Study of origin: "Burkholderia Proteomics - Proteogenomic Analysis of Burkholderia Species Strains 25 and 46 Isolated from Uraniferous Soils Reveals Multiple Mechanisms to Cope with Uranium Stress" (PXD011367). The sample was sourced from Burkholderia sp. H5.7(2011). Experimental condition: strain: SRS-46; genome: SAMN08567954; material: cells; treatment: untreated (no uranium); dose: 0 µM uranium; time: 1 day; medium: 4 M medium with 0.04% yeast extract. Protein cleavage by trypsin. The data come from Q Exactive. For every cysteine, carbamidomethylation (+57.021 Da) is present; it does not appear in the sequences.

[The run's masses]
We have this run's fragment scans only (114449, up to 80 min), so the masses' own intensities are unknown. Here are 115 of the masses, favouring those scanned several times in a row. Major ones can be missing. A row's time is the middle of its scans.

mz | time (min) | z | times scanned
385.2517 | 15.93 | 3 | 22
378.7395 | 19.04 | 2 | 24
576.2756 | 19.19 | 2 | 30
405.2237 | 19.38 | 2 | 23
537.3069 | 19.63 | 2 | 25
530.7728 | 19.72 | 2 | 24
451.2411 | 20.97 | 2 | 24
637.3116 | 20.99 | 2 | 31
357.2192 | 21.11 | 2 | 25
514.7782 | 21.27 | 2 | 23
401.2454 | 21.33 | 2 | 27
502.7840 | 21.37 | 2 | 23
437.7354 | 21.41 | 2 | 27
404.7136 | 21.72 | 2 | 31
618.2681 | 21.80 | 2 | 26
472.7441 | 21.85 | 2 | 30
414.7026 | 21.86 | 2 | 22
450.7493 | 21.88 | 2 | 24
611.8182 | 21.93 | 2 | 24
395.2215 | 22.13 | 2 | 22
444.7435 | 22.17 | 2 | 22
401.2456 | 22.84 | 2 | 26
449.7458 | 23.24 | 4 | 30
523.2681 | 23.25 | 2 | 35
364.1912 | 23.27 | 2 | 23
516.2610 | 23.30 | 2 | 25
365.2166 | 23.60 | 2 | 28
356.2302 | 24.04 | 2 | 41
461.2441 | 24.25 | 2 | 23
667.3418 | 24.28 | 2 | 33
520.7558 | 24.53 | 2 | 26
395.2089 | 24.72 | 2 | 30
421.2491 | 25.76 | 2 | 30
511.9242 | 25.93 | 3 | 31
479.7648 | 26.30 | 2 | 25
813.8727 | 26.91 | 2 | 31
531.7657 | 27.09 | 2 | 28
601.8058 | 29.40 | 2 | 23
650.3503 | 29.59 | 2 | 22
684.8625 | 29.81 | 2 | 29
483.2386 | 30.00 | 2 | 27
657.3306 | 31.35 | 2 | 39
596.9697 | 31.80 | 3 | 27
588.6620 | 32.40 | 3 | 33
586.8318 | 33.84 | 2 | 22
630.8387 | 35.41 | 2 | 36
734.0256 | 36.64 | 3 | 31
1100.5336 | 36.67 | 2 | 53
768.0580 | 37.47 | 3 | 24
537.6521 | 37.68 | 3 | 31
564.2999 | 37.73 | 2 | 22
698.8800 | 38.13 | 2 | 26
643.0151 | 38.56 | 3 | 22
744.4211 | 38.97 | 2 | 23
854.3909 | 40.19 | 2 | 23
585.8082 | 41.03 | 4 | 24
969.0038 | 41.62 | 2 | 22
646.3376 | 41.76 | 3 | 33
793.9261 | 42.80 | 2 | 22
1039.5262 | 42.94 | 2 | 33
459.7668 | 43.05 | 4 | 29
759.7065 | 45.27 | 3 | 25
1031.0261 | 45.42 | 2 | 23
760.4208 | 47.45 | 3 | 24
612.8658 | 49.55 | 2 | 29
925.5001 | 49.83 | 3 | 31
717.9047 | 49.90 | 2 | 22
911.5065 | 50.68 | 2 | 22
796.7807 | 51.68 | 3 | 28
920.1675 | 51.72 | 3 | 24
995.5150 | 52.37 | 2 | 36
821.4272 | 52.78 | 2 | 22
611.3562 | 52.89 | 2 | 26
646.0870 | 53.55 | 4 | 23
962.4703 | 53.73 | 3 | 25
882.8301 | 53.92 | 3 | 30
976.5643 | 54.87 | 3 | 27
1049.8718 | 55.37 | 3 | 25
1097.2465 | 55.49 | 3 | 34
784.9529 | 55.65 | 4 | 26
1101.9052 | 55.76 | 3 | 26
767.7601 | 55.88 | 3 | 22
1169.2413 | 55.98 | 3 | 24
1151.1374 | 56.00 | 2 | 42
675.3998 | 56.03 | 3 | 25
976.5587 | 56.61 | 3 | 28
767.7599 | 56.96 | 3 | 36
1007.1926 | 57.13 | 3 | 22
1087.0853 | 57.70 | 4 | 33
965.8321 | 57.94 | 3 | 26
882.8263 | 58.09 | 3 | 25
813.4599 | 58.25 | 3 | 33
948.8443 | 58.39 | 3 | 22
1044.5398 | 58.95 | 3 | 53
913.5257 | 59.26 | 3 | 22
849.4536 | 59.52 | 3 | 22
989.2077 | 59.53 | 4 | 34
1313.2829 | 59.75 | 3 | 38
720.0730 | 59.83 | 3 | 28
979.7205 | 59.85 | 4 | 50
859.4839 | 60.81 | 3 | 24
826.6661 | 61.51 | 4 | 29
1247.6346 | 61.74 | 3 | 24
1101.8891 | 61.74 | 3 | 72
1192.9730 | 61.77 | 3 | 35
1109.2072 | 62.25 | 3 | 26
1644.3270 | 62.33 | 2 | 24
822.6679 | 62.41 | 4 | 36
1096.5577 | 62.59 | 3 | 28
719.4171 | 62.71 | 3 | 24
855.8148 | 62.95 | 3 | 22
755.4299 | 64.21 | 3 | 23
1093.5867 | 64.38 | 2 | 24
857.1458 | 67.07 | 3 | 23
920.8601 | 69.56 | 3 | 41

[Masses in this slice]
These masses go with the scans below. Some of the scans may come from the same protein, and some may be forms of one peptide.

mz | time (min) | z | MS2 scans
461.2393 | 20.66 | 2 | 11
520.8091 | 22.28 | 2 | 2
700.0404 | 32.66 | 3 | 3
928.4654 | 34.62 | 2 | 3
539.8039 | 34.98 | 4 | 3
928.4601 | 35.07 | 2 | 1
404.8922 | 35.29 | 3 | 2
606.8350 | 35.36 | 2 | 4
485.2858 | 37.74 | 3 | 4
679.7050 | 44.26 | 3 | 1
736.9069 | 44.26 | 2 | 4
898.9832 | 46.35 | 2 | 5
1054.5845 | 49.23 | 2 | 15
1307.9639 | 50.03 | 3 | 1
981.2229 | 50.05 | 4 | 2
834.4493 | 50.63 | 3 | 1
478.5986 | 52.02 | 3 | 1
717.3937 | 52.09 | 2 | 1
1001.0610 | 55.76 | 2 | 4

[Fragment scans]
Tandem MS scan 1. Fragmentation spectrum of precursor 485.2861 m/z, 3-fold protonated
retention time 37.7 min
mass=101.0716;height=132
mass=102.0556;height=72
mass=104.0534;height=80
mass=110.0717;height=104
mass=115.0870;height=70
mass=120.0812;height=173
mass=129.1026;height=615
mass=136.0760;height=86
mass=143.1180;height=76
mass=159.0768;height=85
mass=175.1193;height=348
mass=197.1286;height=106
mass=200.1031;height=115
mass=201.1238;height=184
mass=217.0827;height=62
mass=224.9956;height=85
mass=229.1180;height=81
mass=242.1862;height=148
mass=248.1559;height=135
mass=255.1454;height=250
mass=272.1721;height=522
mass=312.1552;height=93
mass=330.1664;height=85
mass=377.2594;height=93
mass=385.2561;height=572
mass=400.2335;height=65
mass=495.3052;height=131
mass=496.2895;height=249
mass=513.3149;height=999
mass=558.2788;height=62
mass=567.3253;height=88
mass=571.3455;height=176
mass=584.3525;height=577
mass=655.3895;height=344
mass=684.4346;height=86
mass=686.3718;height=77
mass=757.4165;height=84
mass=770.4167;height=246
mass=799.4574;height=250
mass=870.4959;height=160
Ions assigned: 175.1193: y1 +R, 272.1721: y2 +P, 385.2561: y3 +L, 513.3149: y4 +Q, 584.3525: y5 +A, 655.3895: y6 +A, 770.4167: y7 +D, 242.1862: b2 +LK, 571.3455: b5 +ISE, 684.4346: b6 +L, 799.4574: b7 +D, 400.2335: b7(2+), 870.4959: b8 +A, 255.1454: y2-NH3, 495.3052: y4-H2O, 496.2895: y4-NH3, 567.3253: y5-NH3, 200.1031: internal-AQ, 201.1238: internal-IS, 217.0827: internal-SE, 229.1180: internal-LD, 312.1552: internal-ISE-H2O, 330.1664: internal-ISE, 101.0716: Q immonium, 102.0556: E immonium
Candidate: LKISELDAAQLPR, probability 50%; alternatively LKLSELDAAQLPR, probability 50%
Source protein: Lipoprotein (DF015_02655, A0AB74DE92, Burkholderia ubonensis)

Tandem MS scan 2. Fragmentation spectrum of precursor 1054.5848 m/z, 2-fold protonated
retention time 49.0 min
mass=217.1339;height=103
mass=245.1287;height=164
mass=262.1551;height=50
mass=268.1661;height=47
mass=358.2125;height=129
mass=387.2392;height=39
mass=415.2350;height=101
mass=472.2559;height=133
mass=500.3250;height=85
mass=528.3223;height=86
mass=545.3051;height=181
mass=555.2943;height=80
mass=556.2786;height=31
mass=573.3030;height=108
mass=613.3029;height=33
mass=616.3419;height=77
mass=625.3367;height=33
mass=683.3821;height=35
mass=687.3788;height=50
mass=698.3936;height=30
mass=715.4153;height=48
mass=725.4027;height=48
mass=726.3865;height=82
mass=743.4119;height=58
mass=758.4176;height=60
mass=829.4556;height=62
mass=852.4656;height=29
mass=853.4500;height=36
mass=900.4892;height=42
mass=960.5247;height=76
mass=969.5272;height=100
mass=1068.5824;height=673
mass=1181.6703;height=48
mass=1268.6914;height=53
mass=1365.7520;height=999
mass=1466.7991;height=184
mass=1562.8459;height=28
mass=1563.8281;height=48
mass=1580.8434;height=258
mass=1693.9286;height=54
Ions assigned: -
Candidate: not identified

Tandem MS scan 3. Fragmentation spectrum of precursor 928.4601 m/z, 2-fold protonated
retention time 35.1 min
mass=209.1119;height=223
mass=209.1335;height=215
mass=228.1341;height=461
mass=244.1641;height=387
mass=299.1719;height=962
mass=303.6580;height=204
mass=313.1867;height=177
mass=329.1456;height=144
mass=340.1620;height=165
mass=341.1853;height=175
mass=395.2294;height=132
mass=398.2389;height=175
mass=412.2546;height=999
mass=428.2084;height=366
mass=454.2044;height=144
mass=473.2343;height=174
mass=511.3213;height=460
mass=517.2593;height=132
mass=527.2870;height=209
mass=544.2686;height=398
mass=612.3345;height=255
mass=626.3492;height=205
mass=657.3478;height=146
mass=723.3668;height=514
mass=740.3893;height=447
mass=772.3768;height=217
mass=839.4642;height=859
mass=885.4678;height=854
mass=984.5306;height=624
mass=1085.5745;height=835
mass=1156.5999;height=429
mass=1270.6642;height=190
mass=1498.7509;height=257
Ions assigned: 244.1641: y2 +PK, 473.2343: y4 +DN, 544.2686: y5 +A, 657.3478: y6 +I, 772.3768: y7 +D, 885.4678: y8 +L, 984.5306: y9 +V, 1085.5745: y10 +T, 1156.5999: y11 +A, 1270.6642: y12 +N, 1498.7509: y15 +GGN, 341.1853: y3-NH3, 340.1620: b5-H2O, 454.2044: b7-H2O
Candidate: AGAGTGGNNATVLDIADNPK, probability 99%
Source protein: Lipoprotein (DF015_02655, A0AB74DE92, Burkholderia ubonensis)

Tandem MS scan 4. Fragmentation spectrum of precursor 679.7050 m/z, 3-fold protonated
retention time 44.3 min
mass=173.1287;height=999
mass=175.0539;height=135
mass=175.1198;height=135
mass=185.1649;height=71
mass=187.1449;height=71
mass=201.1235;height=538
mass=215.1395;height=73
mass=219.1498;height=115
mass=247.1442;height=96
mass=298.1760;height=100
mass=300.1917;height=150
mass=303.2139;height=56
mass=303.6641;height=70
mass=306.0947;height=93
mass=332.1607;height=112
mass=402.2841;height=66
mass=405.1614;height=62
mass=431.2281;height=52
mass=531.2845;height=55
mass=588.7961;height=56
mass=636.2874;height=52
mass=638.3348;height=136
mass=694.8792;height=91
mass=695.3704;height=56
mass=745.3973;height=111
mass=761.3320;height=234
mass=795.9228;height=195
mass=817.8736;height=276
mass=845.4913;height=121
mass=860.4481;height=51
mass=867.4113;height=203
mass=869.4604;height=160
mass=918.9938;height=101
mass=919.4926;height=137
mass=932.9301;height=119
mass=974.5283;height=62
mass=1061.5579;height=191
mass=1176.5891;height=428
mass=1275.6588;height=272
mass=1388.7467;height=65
Ions assigned: 175.1198: y1 +R, 303.2139: y2 +K, 402.2841: y3 +V, 845.4913: y7, 974.5283: y8 +E, 1061.5579: y9 +S, 531.2845: y9(2+), 1176.5891: y10 +D, 588.7961: y10(2+), 1275.6588: y11 +V, 638.3348: y11(2+), 1388.7467: y12 +L, 694.8792: y12(2+), 745.3973: y13(2+) +T, 795.9228: y14(2+) +T, 869.4604: y15(2+) +F, 918.9938: y16(2+) +V, 201.1235: b2 +SI, 300.1917: b3 +V, 860.4481: y15-H2O(2+), 173.1287: a2, 187.1449: internal-TL-CO, 215.1395: internal-TL, 219.1498: internal-VF-CO, 247.1442: internal-VF, 919.4926: y16(2+)+i
Candidate: SIVFTTLVDSESNEIVKR, probability 99%
Source protein: Putative phosphoenolpyruvate synthase regulatory protein (WM16_15405, A0A107J9W4, Burkholderia ubonensis)

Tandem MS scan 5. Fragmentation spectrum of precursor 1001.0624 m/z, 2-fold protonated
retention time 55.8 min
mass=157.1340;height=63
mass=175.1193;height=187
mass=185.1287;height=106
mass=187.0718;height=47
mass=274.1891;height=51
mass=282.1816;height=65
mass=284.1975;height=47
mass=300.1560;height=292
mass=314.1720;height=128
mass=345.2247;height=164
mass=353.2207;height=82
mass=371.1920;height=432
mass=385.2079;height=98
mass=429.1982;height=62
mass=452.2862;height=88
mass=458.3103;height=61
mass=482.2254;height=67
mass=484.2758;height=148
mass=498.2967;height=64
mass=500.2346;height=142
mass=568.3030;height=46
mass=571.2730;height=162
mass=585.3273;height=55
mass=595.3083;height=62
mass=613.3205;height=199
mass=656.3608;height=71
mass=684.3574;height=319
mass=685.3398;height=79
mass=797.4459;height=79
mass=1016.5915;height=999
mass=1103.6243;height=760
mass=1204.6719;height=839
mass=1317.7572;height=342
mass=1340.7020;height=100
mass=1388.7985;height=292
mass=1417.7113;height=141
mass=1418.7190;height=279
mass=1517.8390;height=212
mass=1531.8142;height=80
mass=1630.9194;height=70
Ions assigned: 175.1193: y1 +R, 274.1891: y2 +V, 345.2247: y3 +A, 458.3103: y4 +I, 1016.5915: y9, 1103.6243: y10 +S, 1204.6719: y11 +T, 1317.7572: y12 +L, 1388.7985: y13 +A, 1517.8390: y14 +E, 1630.9194: y15 +L, 187.0718: b2 +DA, 300.1560: b3 +I, 371.1920: b4 +A, 484.2758: b5 +L, 613.3205: b6 +E, 684.3574: b7 +A, 797.4459: b8 +L, 595.3083: b6-H2O, 585.3273: a6, 656.3608: a7, 157.1340: internal-AI-CO, 185.1287: internal-AI, 284.1975: internal-IAV, 314.1720: internal-ALE, 385.2079: internal-ALEA
Candidate: DAIALEALTSPYANLIAVR, probability 99%
Source protein: a variant or close relative of Lipoprotein (DF015_02655, A0AB74DE92, Burkholderia ubonensis)

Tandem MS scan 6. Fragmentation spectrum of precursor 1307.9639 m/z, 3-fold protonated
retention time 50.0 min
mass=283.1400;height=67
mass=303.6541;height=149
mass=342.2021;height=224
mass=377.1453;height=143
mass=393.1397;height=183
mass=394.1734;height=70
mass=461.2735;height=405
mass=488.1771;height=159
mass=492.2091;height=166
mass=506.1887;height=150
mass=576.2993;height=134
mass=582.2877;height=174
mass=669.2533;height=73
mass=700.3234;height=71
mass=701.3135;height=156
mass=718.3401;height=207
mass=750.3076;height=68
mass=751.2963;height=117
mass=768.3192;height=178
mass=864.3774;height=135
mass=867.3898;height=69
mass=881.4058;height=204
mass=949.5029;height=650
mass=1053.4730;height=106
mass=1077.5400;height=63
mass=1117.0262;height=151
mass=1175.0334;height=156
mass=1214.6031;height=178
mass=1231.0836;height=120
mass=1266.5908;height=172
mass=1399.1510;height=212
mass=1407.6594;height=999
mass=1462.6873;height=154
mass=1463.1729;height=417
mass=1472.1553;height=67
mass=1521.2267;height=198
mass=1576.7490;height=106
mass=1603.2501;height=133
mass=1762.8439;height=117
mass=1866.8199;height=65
Ions assigned: 461.2735: y4, 576.2993: y5 +D, 949.5029: y8 +PYL, 1077.5400: y9 +Q, 1214.6031: y10 +H, 1576.7490: y13 +SFQ, 1117.0262: y20(2+), 1231.0836: y22(2+) +LD, 1266.5908: y23(2+) +A, 1407.6594: y26(2+) +PNA, 1521.2267: y28(2+) +VQ, 342.2021: b3 +VIE, 718.3401: b6 +FND, 881.4058: b7 +Y, 1399.1510: y26-NH3(2+), 1462.6873: y27-H2O(2+), 1463.1729: y27-NH3(2+), 700.3234: b6-H2O, 701.3135: b6-NH3, 864.3774: b7-NH3, 283.1400: internal-PNA, 377.1453: internal-FND, 393.1397: internal-NDY, 492.2091: internal-NDYV, 506.1887: internal-EFND, 582.2877: internal-PNAALD
Candidate: VIEFNDYVQPNAALDAGDLDANSFQHQPYLDSQVK, probability 90%
Source protein: Lipoprotein (DF015_02655, A0AB74DE92, Burkholderia ubonensis)

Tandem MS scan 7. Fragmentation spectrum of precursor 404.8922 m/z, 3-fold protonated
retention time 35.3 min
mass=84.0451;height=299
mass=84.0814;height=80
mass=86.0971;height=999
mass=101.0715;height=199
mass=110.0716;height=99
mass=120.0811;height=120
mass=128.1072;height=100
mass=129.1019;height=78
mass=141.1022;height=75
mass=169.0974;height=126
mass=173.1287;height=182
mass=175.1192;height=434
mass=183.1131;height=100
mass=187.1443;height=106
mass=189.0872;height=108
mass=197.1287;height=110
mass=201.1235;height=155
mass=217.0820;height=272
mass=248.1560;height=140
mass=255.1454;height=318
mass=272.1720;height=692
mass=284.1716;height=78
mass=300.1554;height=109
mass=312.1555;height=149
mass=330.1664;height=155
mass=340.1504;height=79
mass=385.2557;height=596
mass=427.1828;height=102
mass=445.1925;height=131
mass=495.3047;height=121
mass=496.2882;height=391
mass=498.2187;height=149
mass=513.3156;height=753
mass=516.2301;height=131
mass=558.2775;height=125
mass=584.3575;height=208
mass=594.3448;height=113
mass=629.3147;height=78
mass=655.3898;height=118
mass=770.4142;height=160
Ions assigned: 175.1192: y1 +R, 272.1720: y2 +P, 385.2557: y3 +L, 513.3156: y4 +Q, 584.3575: y5 +A, 655.3898: y6 +A, 770.4142: y7 +D, 201.1235: b2 +IS, 330.1664: b3 +E, 558.2775: b5 +LD, 629.3147: b6 +A, 255.1454: y2-NH3, 495.3047: y4-H2O, 496.2882: y4-NH3, 183.1131: b2-H2O, 312.1555: b3-H2O, 173.1287: a2, 189.0872: internal-SE-CO, 217.0820: internal-SE, 300.1554: internal-LDA, 445.1925: internal-SELD, 84.0451: E-H2O immonium, 86.0971: L/I immonium, 101.0715: Q immonium
Candidate: ISELDAAQLPR, probability 50%; alternatively LSELDAAQLPR, probability 50%
Source protein: Lipoprotein (DF015_02655, A0AB74DE92, Burkholderia ubonensis)

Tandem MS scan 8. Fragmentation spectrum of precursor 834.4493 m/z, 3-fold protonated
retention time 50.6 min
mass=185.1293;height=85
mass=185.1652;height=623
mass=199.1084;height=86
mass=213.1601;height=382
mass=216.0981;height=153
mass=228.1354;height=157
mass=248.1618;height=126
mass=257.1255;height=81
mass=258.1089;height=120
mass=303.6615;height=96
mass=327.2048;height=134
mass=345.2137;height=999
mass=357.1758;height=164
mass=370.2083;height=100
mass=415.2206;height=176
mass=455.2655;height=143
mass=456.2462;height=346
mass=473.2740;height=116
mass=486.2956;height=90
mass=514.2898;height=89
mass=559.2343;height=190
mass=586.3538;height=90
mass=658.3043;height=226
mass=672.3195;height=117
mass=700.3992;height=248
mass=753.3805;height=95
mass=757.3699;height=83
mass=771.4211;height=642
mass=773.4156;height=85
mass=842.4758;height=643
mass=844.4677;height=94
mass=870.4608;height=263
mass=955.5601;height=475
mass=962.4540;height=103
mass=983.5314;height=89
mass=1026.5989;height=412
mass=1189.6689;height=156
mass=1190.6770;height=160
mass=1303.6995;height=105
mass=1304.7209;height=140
Ions assigned: 248.1618: y2 +TK, 345.2137: y3 +P, 473.2740: y4 +Q, 586.3538: y5 +L, 700.3992: y6 +N, 842.4758: y8 +AA, 955.5601: y9 +I, 1026.5989: y10 +A, 1189.6689: y11 +Y, 1303.6995: y12 +N, 213.1601: b2 +VL, 415.2206: b4 +SD, 514.2898: b5 +V, 870.4608: b9, 983.5314: b10 +I, 327.2048: y3-H2O, 455.2655: y4-H2O, 456.2462: y4-NH3, 228.1354: y4-H2O(2+), 753.3805: b8-H2O, 185.1652: a2, 486.2956: a5, 185.1293: internal-AI, 199.1084: internal-PT, 216.0981: internal-NT, 257.1255: internal-AAN, 258.1089: internal-DAA, 357.1758: internal-VDAA, 370.2083: internal-IAAN, 1190.6770: y11+i
Candidate: VLSDVDAAVINTNYAIAANLQPTK, probability 70%; alternatively VLSDVDAAVINTNYALAANLQPTK, probability 30%
Source protein: Lipoprotein (DF015_02655, A0AB74DE92, Burkholderia ubonensis)

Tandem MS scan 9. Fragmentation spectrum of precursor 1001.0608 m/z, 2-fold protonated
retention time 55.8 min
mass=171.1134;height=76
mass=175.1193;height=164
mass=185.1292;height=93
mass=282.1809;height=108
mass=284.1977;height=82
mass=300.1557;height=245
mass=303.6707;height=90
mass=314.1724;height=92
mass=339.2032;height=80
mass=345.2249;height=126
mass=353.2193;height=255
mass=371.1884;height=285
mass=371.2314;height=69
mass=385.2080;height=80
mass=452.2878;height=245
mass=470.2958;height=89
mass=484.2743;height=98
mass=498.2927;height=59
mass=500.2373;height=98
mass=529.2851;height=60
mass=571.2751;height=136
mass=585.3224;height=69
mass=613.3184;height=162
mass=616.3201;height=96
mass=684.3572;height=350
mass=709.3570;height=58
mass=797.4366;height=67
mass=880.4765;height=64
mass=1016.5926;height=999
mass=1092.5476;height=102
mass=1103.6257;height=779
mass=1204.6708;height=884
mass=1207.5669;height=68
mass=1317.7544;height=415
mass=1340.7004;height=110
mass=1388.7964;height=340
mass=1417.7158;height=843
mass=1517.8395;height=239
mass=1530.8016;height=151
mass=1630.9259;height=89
The same precursor as scan 5 and at about the same time. Recurring here: that scan's y3, y9, y10, y11, y12, y13, y14 and y15.
Ions assigned: 175.1193: y1 +R, 345.2249: y3 +AV, 1016.5926: y9, 1103.6257: y10 +S, 1204.6708: y11 +T, 1317.7544: y12 +L, 1388.7964: y13 +A, 1517.8395: y14 +E, 1630.9259: y15 +L, 300.1557: b3 +DAI, 371.1884: b4 +A, 484.2743: b5 +L, 613.3184: b6 +E, 684.3572: b7 +A, 797.4366: b8 +L, 880.4765: b9-H2O, 585.3224: a6, 185.1292: internal-AI, 314.1724: internal-ALE, 385.2080: internal-ALEA
Candidate: DAIALEALTSPYANLIAVR, probability 99%
Source protein: a variant or close relative of Lipoprotein (DF015_02655, A0AB74DE92, Burkholderia ubonensis)
Apparently also in the isolation window: AVLSVLPLDTFVDTPAWR, charge 2, m/z 1000.55; its peaks: 171.1134: b2, 284.1977: b3, 371.2314: b4, 470.2958: b5, 529.2851: y4, 1092.5476: y9, 1417.7158: y12, 1530.8016: y13

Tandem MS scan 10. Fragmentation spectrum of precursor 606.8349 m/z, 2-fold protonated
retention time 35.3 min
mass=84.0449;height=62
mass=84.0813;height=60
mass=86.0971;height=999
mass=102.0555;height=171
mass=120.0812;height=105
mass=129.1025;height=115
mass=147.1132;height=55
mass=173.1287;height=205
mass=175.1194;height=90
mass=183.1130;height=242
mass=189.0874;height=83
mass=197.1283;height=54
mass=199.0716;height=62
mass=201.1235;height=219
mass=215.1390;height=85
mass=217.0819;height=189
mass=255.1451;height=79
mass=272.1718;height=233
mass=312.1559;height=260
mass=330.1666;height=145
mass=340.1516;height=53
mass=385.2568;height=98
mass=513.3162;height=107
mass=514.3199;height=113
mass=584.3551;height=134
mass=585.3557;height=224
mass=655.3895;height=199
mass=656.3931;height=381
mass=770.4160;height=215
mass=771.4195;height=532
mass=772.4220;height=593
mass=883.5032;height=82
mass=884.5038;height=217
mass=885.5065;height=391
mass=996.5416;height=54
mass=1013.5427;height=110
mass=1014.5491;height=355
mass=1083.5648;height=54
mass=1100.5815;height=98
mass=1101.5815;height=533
Ions assigned: 175.1194: y1 +R, 272.1718: y2 +P, 385.2568: y3 +L, 513.3162: y4 +Q, 584.3551: y5 +A, 655.3895: y6 +A, 770.4160: y7 +D, 883.5032: y8 +L, 201.1235: b2 +IS, 330.1666: b3 +E, 255.1451: y2-NH3, 183.1130: b2-H2O, 312.1559: b3-H2O, 173.1287: a2, 189.0874: internal-SE-CO, 199.0716: internal-SE-H2O, 217.0819: internal-SE, 84.0449: E-H2O immonium, 86.0971: L/I immonium, 102.0555: E immonium
Candidate: ISELDAAQLPR, probability 50%; alternatively LSELDAAQLPR, probability 50%
Source protein: Lipoprotein (DF015_02655, A0AB74DE92, Burkholderia ubonensis)

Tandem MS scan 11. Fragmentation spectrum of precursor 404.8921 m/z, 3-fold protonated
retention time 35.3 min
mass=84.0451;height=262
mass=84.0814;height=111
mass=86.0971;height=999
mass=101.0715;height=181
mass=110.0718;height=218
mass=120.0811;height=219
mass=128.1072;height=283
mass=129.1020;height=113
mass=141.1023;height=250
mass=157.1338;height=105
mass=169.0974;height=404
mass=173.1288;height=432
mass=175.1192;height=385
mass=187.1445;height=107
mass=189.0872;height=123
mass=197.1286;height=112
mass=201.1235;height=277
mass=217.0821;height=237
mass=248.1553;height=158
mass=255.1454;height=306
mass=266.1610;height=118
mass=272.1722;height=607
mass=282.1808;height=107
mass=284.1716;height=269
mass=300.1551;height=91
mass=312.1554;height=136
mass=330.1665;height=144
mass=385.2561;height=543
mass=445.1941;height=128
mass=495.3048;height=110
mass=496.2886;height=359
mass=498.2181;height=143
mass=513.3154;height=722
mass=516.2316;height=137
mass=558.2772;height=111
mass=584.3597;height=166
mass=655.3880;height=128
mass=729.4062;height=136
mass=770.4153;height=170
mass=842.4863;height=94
Ions assigned: 175.1192: y1 +R, 272.1722: y2 +P, 385.2561: y3 +L, 513.3154: y4 +Q, 655.3880: y6 +AA, 770.4153: y7 +D, 201.1235: b2 +IS, 330.1665: b3 +E, 558.2772: b5 +LD, 255.1454: y2-NH3, 495.3048: y4-H2O, 496.2886: y4-NH3, 312.1554: b3-H2O, 173.1288: a2, 189.0872: internal-SE-CO, 217.0821: internal-SE, 300.1551: internal-LDA, 445.1941: internal-SELD, 84.0451: E-H2O immonium, 86.0971: L/I immonium, 101.0715: Q immonium
Candidate: ISELDAAQLPR, probability 50%; alternatively LSELDAAQLPR, probability 50%
Source protein: Lipoprotein (DF015_02655, A0AB74DE92, Burkholderia ubonensis)

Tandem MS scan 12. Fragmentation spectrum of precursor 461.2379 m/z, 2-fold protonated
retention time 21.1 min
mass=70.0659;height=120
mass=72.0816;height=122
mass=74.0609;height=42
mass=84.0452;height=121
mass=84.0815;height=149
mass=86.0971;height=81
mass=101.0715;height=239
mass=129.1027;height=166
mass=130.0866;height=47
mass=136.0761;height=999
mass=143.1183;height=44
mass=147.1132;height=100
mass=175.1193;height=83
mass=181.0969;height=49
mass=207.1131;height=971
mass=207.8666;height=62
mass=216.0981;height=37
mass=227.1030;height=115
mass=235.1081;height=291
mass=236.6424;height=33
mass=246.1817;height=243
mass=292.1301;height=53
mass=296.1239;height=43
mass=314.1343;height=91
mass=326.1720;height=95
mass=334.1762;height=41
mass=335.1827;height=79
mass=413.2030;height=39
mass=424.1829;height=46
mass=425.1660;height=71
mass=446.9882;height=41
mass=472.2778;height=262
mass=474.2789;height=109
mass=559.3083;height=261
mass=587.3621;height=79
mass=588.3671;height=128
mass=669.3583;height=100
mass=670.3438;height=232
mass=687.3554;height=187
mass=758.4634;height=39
Ions assigned: 147.1132: y1 +K, 246.1817: y2 +V, 472.2778: y4 +PE, 236.6424: y4(2+), 559.3083: y5 +S, 235.1081: b2 +AY, 129.1027: y1-H2O, 130.0866: y1-NH3, 669.3583: y6-H2O, 670.3438: y6-NH3, 335.1827: y6-H2O(2+), 207.1131: a2, 216.0981: internal-QS, 227.1030: internal-PE, 292.1301: internal-YQ, 296.1239: internal-SPE-H2O, 314.1343: internal-SPE, 326.1720: internal-PEV, 413.2030: internal-SPEV, 70.0659: P immonium, 72.0816: V immonium, 84.0452: E-H2O immonium, 84.0815: K-NH3 immonium, 101.0715: Q immonium, 136.0761: Y immonium
Candidate: AYQSPEVK, probability 99%
Source protein: a variant or close relative of Lipoprotein (DF015_02655, A0AB74DE92, Burkholderia ubonensis)

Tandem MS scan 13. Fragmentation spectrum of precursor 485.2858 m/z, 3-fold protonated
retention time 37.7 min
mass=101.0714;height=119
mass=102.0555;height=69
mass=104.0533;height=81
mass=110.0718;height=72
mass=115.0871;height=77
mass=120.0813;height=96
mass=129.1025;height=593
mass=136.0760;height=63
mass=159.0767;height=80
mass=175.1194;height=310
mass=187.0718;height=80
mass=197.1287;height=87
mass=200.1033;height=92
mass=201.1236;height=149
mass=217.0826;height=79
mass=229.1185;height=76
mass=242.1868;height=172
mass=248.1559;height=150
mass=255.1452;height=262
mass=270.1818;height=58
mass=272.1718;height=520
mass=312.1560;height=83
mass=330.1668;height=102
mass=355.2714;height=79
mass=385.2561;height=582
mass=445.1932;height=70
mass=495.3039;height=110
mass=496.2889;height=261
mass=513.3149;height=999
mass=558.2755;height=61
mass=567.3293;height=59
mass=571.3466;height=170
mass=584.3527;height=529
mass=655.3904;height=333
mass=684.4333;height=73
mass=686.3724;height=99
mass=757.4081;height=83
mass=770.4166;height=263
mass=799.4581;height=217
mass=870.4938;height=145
Ions assigned: 175.1194: y1 +R, 272.1718: y2 +P, 385.2561: y3 +L, 513.3149: y4 +Q, 584.3527: y5 +A, 655.3904: y6 +A, 770.4166: y7 +D, 242.1868: b2 +LK, 355.2714: b3 +I, 571.3466: b5 +SE, 684.4333: b6 +L, 799.4581: b7 +D, 870.4938: b8 +A, 255.1452: y2-NH3, 495.3039: y4-H2O, 496.2889: y4-NH3, 567.3293: y5-NH3, 159.0767: internal-DA-CO, 187.0718: internal-DA, 200.1033: internal-AQ, 201.1236: internal-IS, 217.0826: internal-SE, 229.1185: internal-LD, 312.1560: internal-ISE-H2O, 330.1668: internal-ISE, 445.1932: internal-SELD, 101.0714: Q immonium, 102.0555: E immonium
Candidate: LKISELDAAQLPR, probability 50%; alternatively LKLSELDAAQLPR, probability 50%
Source protein: Lipoprotein (DF015_02655, A0AB74DE92, Burkholderia ubonensis)

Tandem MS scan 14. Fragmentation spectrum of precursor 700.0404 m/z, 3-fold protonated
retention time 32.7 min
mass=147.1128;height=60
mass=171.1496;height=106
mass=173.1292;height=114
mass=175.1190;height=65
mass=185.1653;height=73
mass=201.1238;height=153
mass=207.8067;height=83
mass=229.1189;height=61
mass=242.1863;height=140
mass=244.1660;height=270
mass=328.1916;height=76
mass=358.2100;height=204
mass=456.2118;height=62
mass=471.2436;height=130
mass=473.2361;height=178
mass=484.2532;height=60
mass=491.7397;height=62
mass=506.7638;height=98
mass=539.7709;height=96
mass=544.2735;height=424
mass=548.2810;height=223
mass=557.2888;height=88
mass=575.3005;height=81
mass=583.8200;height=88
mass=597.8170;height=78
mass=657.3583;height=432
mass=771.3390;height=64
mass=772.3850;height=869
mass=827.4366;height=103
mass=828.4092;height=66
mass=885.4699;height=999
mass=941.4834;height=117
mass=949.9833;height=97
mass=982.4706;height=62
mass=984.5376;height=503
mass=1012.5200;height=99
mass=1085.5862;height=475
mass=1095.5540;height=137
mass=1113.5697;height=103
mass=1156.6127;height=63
Ions assigned: 147.1128: y1 +K, 244.1660: y2 +P, 358.2100: y3 +N, 473.2361: y4 +D, 544.2735: y5 +A, 657.3583: y6 +I, 772.3850: y7 +D, 885.4699: y8 +L, 984.5376: y9 +V, 1085.5862: y10 +T, 1156.6127: y11 +A, 242.1863: b2 +LK, 827.4366: b10, 941.4834: b11 +N, 471.2436: b11(2+), 1012.5200: b12 +A, 506.7638: b12(2+), 1113.5697: b13 +T, 557.2888: b13(2+), 456.2118: y4-NH3, 1095.5540: b13-H2O, 548.2810: b13-H2O(2+), 597.8170: b14-H2O(2+), 173.1292: internal-TV-CO, 201.1238: internal-TV, 229.1189: internal-LD
Candidate: LKAGAGTGGNNATVLDIADNPK isolated at M+1, probability 99%
Source protein: Lipoprotein (DF015_02655, A0AB74DE92, Burkholderia ubonensis)

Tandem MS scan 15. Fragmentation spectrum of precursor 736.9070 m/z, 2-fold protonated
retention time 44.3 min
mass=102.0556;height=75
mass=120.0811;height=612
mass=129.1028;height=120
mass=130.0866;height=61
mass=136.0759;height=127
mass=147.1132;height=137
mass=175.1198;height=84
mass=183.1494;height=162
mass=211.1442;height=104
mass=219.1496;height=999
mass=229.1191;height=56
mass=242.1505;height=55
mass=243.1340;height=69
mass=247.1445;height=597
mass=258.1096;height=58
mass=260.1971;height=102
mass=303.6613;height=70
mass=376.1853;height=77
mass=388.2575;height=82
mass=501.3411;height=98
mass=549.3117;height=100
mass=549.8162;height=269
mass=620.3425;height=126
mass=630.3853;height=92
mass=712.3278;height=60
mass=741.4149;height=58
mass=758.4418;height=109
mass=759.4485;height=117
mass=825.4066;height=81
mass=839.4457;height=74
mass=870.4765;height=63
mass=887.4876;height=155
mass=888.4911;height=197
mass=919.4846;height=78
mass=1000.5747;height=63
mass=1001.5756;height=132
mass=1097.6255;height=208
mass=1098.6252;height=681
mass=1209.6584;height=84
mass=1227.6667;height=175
Ions assigned: 147.1132: y1 +K, 260.1971: y2 +L, 388.2575: y3 +Q, 501.3411: y4 +L, 630.3853: y5 +E, 758.4418: y6 +Q, 887.4876: y7 +E, 1000.5747: y8 +L, 1097.6255: y9 +P, 549.3117: y9(2+), 247.1445: b2 +FV, 376.1853: b3 +E, 129.1028: y1-H2O, 130.0866: y1-NH3, 741.4149: y6-NH3, 825.4066: b7-H2O, 219.1496: a2, 183.1494: internal-PL-CO, 211.1442: internal-PL, 229.1191: internal-VE, 242.1505: internal-LQ, 243.1340: internal-LE, 258.1096: internal-EQ, 102.0556: E immonium, 120.0811: F immonium
Candidate: FVEPLEQELQLK, probability 99%
Source protein: Putative phosphoenolpyruvate synthase regulatory protein (WM16_15405, A0A107J9W4, Burkholderia ubonensis)

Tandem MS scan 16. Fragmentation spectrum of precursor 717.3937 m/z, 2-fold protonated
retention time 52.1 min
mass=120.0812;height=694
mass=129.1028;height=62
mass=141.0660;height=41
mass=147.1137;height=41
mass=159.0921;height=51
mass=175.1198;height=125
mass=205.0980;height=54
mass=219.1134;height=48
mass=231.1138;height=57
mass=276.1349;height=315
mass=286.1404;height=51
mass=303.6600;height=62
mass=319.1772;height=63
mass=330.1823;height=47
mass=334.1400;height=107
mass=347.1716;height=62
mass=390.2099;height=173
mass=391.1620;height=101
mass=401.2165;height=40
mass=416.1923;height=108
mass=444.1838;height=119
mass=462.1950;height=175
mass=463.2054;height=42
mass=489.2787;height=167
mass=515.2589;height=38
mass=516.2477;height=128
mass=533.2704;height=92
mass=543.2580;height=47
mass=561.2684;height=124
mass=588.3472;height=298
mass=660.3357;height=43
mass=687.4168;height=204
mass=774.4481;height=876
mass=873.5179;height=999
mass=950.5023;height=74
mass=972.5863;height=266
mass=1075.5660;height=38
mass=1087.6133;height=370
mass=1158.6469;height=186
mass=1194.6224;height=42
Ions assigned: 175.1198: y1 +R, 390.2099: y4 +GSA, 489.2787: y5 +V, 588.3472: y6 +V, 687.4168: y7 +V, 774.4481: y8 +S, 873.5179: y9 +V, 972.5863: y10 +V, 1087.6133: y11 +D, 1158.6469: y12 +A, 276.1349: b3 +AGF, 347.1716: b4 +A, 462.1950: b5 +D, 561.2684: b6 +V, 660.3357: b7 +V, 444.1838: b5-H2O, 543.2580: b6-H2O, 319.1772: a4, 533.2704: a6, 205.0980: internal-GF, 219.1134: internal-FA, 286.1404: internal-ADV, 334.1400: internal-FAD, 391.1620: internal-GFAD, 120.0812: F immonium
Candidate: AGFADVVSVVVGSAR, probability 99%
Source protein: Methyltransferase (WI38_16895, A0A102M1B0, Burkholderia ubonensis)

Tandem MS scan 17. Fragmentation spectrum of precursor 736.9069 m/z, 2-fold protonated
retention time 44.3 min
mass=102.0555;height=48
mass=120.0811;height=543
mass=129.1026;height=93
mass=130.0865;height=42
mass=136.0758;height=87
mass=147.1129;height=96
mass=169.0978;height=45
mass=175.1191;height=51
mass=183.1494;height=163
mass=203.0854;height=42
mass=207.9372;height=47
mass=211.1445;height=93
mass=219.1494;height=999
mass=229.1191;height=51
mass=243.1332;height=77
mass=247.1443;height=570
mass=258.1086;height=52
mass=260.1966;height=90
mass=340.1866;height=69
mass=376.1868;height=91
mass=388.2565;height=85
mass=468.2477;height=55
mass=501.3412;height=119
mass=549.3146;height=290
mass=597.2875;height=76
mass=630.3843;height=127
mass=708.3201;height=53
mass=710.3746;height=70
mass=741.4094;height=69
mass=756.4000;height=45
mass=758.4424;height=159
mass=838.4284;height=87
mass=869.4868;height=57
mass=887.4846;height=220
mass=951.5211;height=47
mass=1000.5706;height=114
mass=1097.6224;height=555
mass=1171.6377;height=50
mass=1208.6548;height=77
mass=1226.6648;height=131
Same precursor as scan 15 and at about the same time. The peaks in common include scan 15's y3, y4, y5, y6, y7, y8, y9 and y9(2+).
Ions assigned: 147.1129: y1 +K, 260.1966: y2 +L, 388.2565: y3 +Q, 501.3412: y4 +L, 630.3843: y5 +E, 758.4424: y6 +Q, 887.4846: y7 +E, 1000.5706: y8 +L, 1097.6224: y9 +P, 549.3146: y9(2+), 1226.6648: y10 +E, 247.1443: b2 +FV, 376.1868: b3 +E, 129.1026: y1-H2O, 130.0865: y1-NH3, 741.4094: y6-NH3, 1208.6548: y10-H2O, 219.1494: a2, 183.1494: internal-PL-CO, 211.1445: internal-PL, 229.1191: internal-VE, 243.1332: internal-LE, 258.1086: internal-EQ, 340.1866: internal-EPL, 468.2477: internal-PLEQ, 597.2875: internal-PLEQE, 710.3746: internal-PLEQEL, 102.0555: E immonium, 120.0811: F immonium
Candidate: FVEPLEQELQLK, probability 99%
Source protein: Putative phosphoenolpyruvate synthase regulatory protein (WM16_15405, A0A107J9W4, Burkholderia ubonensis)

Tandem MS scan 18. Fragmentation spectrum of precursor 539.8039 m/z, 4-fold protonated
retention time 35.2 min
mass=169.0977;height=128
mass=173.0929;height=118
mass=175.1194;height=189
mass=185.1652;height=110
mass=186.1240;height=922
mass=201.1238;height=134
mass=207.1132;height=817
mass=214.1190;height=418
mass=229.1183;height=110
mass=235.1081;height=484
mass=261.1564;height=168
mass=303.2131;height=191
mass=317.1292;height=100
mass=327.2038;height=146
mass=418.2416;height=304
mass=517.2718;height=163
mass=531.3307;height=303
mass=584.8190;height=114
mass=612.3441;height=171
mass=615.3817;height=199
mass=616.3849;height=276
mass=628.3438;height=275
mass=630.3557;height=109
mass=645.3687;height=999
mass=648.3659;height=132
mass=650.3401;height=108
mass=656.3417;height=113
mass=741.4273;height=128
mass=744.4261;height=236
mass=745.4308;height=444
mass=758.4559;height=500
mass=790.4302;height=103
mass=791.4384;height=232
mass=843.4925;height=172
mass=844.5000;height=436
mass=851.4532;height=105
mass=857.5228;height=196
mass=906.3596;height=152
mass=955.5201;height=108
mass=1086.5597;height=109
Ions assigned: -
Candidate: unidentified

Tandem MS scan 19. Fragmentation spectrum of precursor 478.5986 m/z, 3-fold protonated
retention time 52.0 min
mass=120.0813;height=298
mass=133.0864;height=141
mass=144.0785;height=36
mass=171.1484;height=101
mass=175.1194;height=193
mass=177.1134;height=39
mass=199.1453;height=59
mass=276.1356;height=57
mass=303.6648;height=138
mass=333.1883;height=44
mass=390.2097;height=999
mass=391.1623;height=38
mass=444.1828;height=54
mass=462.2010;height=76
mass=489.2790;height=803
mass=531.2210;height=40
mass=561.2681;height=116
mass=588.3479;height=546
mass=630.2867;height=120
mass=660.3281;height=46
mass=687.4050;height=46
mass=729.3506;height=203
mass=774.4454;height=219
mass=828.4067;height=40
Same neutral mass as scan 16, at another charge and at about the same time. The peaks in common include scan 16's b3, b5, b6, y1, y4, y5, y6 and y8.
Ions assigned: 175.1194: y1 +R, 333.1883: y3 +SA, 390.2097: y4 +G, 489.2790: y5 +V, 588.3479: y6 +V, 774.4454: y8 +SV, 276.1356: b3 +AGF, 462.2010: b5 +AD, 561.2681: b6 +V, 729.3506: b8-H2O, 171.1484: internal-VV-CO, 199.1453: internal-VV, 391.1623: internal-GFAD, 120.0813: F immonium
Candidate: AGFADVVSVVVGSAR, probability 99%
Source protein: Methyltransferase (WI38_16895, A0A102M1B0, Burkholderia ubonensis)

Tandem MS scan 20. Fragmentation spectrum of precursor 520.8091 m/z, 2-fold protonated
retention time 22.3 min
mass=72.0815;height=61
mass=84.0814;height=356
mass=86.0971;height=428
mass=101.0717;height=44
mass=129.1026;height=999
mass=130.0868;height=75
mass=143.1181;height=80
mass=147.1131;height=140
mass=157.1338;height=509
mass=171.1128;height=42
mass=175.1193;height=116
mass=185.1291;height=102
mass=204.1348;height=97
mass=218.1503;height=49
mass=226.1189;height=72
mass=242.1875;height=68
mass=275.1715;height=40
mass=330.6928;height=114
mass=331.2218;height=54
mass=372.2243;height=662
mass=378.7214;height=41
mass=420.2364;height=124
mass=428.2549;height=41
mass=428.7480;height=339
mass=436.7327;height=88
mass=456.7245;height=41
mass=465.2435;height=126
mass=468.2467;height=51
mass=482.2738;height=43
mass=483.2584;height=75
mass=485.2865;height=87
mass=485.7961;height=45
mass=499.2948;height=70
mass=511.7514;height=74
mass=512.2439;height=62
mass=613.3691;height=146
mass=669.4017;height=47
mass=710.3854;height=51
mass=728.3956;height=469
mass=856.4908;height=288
Ions assigned: 147.1131: y1 +K, 218.1503: y2 +A, 275.1715: y3 +G, 613.3691: y6 +LPQ, 728.3956: y7 +D, 856.4908: y8 +K, 428.7480: y8(2+), 485.2865: y9(2+) +L, 185.1291: b2 +AL, 428.2549: b4 +KD, 129.1026: y1-H2O, 130.0868: y1-NH3, 483.2584: y5-NH3, 710.3854: y7-H2O, 420.2364: y8-NH3(2+), 157.1338: a2, 226.1189: internal-PQ, 242.1875: internal-LK, 84.0814: K-NH3 immonium, 86.0971: L/I immonium, 101.0717: Q immonium
Candidate: ALKDLPQGAK, probability 80%; alternatively ALKDLQPGAK, probability 15%
Source protein: Lipoprotein (DF015_02655, A0AB74DE92, Burkholderia ubonensis), if the peptide is right

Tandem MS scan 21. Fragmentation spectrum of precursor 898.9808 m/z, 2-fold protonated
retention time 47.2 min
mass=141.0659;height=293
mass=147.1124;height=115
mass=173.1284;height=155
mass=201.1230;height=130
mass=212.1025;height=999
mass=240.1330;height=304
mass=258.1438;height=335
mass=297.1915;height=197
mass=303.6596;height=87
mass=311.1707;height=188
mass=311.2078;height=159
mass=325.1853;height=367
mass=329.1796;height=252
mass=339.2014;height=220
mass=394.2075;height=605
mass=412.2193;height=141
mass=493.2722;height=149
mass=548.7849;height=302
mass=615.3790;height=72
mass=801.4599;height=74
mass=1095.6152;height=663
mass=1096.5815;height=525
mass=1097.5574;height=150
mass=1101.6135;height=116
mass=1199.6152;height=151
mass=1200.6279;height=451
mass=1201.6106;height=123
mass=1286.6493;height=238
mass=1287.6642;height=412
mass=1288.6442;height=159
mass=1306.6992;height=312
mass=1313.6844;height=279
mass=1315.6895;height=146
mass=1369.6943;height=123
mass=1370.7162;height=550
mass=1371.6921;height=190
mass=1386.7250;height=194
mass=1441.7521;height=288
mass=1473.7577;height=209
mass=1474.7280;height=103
Ions assigned: 147.1124: y1 +K, 615.3790: y5, 801.4599: y6 +W, 1369.6943: y12, 258.1438: b3 +VGT, 240.1330: b3-H2O, 339.2014: b4-H2O
Candidate: VGTVAGPDAEVWQLVQK, probability 90%
Source protein: a variant or close relative of Lipoprotein (DF015_02655, A0AB74DE92, Burkholderia ubonensis)

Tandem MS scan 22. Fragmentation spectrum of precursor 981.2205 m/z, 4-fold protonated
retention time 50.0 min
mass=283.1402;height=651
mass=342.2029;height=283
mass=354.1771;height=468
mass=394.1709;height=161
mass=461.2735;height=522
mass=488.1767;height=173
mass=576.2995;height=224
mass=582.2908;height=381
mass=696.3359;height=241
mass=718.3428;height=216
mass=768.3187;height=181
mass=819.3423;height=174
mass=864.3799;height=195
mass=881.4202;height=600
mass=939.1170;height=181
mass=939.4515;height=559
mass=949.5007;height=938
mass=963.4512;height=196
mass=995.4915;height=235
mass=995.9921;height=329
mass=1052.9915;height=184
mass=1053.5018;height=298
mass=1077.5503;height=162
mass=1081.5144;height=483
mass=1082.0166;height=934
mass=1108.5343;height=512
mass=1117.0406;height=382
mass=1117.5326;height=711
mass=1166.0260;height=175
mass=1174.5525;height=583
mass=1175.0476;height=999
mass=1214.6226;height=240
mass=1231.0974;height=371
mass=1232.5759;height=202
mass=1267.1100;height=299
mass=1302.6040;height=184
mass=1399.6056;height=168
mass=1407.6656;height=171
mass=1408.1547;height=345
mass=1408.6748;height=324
The same neutral mass as scan 6, at another charge and at about the same time. The peaks in common include scan 6's y4, y5, y8, y9, y10, y20(2+), y22(2+) and y26(2+).
Ions assigned: 461.2735: y4, 576.2995: y5 +D, 949.5007: y8 +PYL, 1077.5503: y9 +Q, 1214.6226: y10 +H, 995.4915: y17(2+), 1052.9915: y18(2+) +D, 1081.5144: y19(2+) +G, 1117.0406: y20(2+) +A, 1174.5525: y21(2+) +D, 1231.0974: y22(2+) +L, 1407.6656: y26(2+), 342.2029: b3 +VIE, 718.3428: b6 +FND, 1108.5343: b9 +YVQ, 1166.0260: y21-NH3(2+), 864.3799: b7-NH3, 963.4512: b8-NH3, 1302.6040: b11-NH3, 283.1402: internal-PNA, 354.1771: internal-PNAA, 582.2908: internal-PNAALD, 995.9921: y17(2+)+i, 1053.5018: y18(2+)+i, 1082.0166: y19(2+)+i, 1117.5326: y20(2+)+i, 1175.0476: y21(2+)+i
Candidate: VIEFNDYVQPNAALDAGDLDANSFQHQPYLDSQVK, probability 90%
Source protein: Lipoprotein (DF015_02655, A0AB74DE92, Burkholderia ubonensis)

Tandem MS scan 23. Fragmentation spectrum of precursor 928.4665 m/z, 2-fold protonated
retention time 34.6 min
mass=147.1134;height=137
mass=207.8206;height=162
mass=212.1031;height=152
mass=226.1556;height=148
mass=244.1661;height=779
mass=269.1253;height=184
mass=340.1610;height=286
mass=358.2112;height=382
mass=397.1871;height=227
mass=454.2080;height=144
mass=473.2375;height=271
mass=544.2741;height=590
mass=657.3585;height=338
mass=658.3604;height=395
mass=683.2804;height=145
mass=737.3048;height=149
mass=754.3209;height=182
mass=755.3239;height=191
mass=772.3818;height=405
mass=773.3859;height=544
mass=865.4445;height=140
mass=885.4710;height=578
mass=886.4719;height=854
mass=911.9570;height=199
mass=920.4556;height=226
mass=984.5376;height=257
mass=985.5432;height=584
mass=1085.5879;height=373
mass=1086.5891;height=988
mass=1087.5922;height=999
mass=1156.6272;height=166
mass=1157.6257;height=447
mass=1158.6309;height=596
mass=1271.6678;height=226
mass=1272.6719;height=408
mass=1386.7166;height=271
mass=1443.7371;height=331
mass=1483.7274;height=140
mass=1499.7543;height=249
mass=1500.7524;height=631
The same precursor as scan 3 and at about the same time. Recurring here: that scan's y2, y4, y5, y6, y7, y8, y9 and y10.
Ions assigned: 147.1134: y1 +K, 244.1661: y2 +P, 358.2112: y3 +N, 473.2375: y4 +D, 544.2741: y5 +A, 657.3585: y6 +I, 772.3818: y7 +D, 885.4710: y8 +L, 984.5376: y9 +V, 1085.5879: y10 +T, 1156.6272: y11 +A, 226.1556: y2-H2O, 340.1610: b5-H2O, 397.1871: b6-H2O, 454.2080: b7-H2O, 683.2804: b9-NH3, 754.3209: b10-NH3
Candidate: AGAGTGGNNATVLDIADNPK, probability 99%
Source protein: Lipoprotein (DF015_02655, A0AB74DE92, Burkholderia ubonensis)

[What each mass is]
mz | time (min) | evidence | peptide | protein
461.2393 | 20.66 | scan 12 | AYQSPEVK | a variant or close relative of Lipoprotein (A0AB74DE92)
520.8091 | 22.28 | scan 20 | ALKDLPQGAK (uncertain) | Lipoprotein (A0AB74DE92), if the peptide is right
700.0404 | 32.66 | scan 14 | LKAGAGTGGNNATVLDIADNPK isolated at M+1 | Lipoprotein (A0AB74DE92)
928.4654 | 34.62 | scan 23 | AGAGTGGNNATVLDIADNPK | Lipoprotein (A0AB74DE92)
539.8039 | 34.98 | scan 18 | unknown | -
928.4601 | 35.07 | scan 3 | AGAGTGGNNATVLDIADNPK | Lipoprotein (A0AB74DE92)
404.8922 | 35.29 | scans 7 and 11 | ISELDAAQLPR (I or L uncertain) | Lipoprotein (A0AB74DE92)
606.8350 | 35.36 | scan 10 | ISELDAAQLPR (I or L uncertain) | Lipoprotein (A0AB74DE92)
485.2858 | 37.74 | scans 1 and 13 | LKISELDAAQLPR (I or L uncertain) | Lipoprotein (A0AB74DE92)
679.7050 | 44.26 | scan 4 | SIVFTTLVDSESNEIVKR | Putative phosphoenolpyruvate synthase regulatory protein (A0A107J9W4)
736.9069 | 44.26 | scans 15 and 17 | FVEPLEQELQLK | Putative phosphoenolpyruvate synthase regulatory protein (A0A107J9W4)
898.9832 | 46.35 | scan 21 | VGTVAGPDAEVWQLVQK | a variant or close relative of Lipoprotein (A0AB74DE92)
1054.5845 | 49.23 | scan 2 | unknown | -
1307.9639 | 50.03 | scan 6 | VIEFNDYVQPNAALDAGDLDANSFQHQPYLDSQVK | Lipoprotein (A0AB74DE92)
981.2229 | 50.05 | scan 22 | VIEFNDYVQPNAALDAGDLDANSFQHQPYLDSQVK | Lipoprotein (A0AB74DE92)
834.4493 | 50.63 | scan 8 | VLSDVDAAVINTNYAIAANLQPTK (I or L uncertain) | Lipoprotein (A0AB74DE92)
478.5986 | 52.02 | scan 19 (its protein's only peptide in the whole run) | AGFADVVSVVVGSAR | Methyltransferase (A0A102M1B0) (rests on one peptide)
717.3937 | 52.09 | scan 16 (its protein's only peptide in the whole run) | AGFADVVSVVVGSAR | Methyltransferase (A0A102M1B0) (rests on one peptide)
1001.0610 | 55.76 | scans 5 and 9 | DAIALEALTSPYANLIAVR | a variant or close relative of Lipoprotein (A0AB74DE92)

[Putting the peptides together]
- Scans 1, 3, 5, 6, 7, 8, 9, 10, 11, 12, 13, 14, 21, 22 and 23: 9 peptides of Lipoprotein (DF015_02655, A0AB74DE92, Burkholderia ubonensis) or of its close relatives. Scan 20 may belong here too.
- Scans 4, 15 and 17: 2 peptides of Putative phosphoenolpyruvate synthase regulatory protein (WM16_15405, A0A107J9W4, Burkholderia ubonensis). These scans cover residues 63-80 and 92-103 of its 271 residues.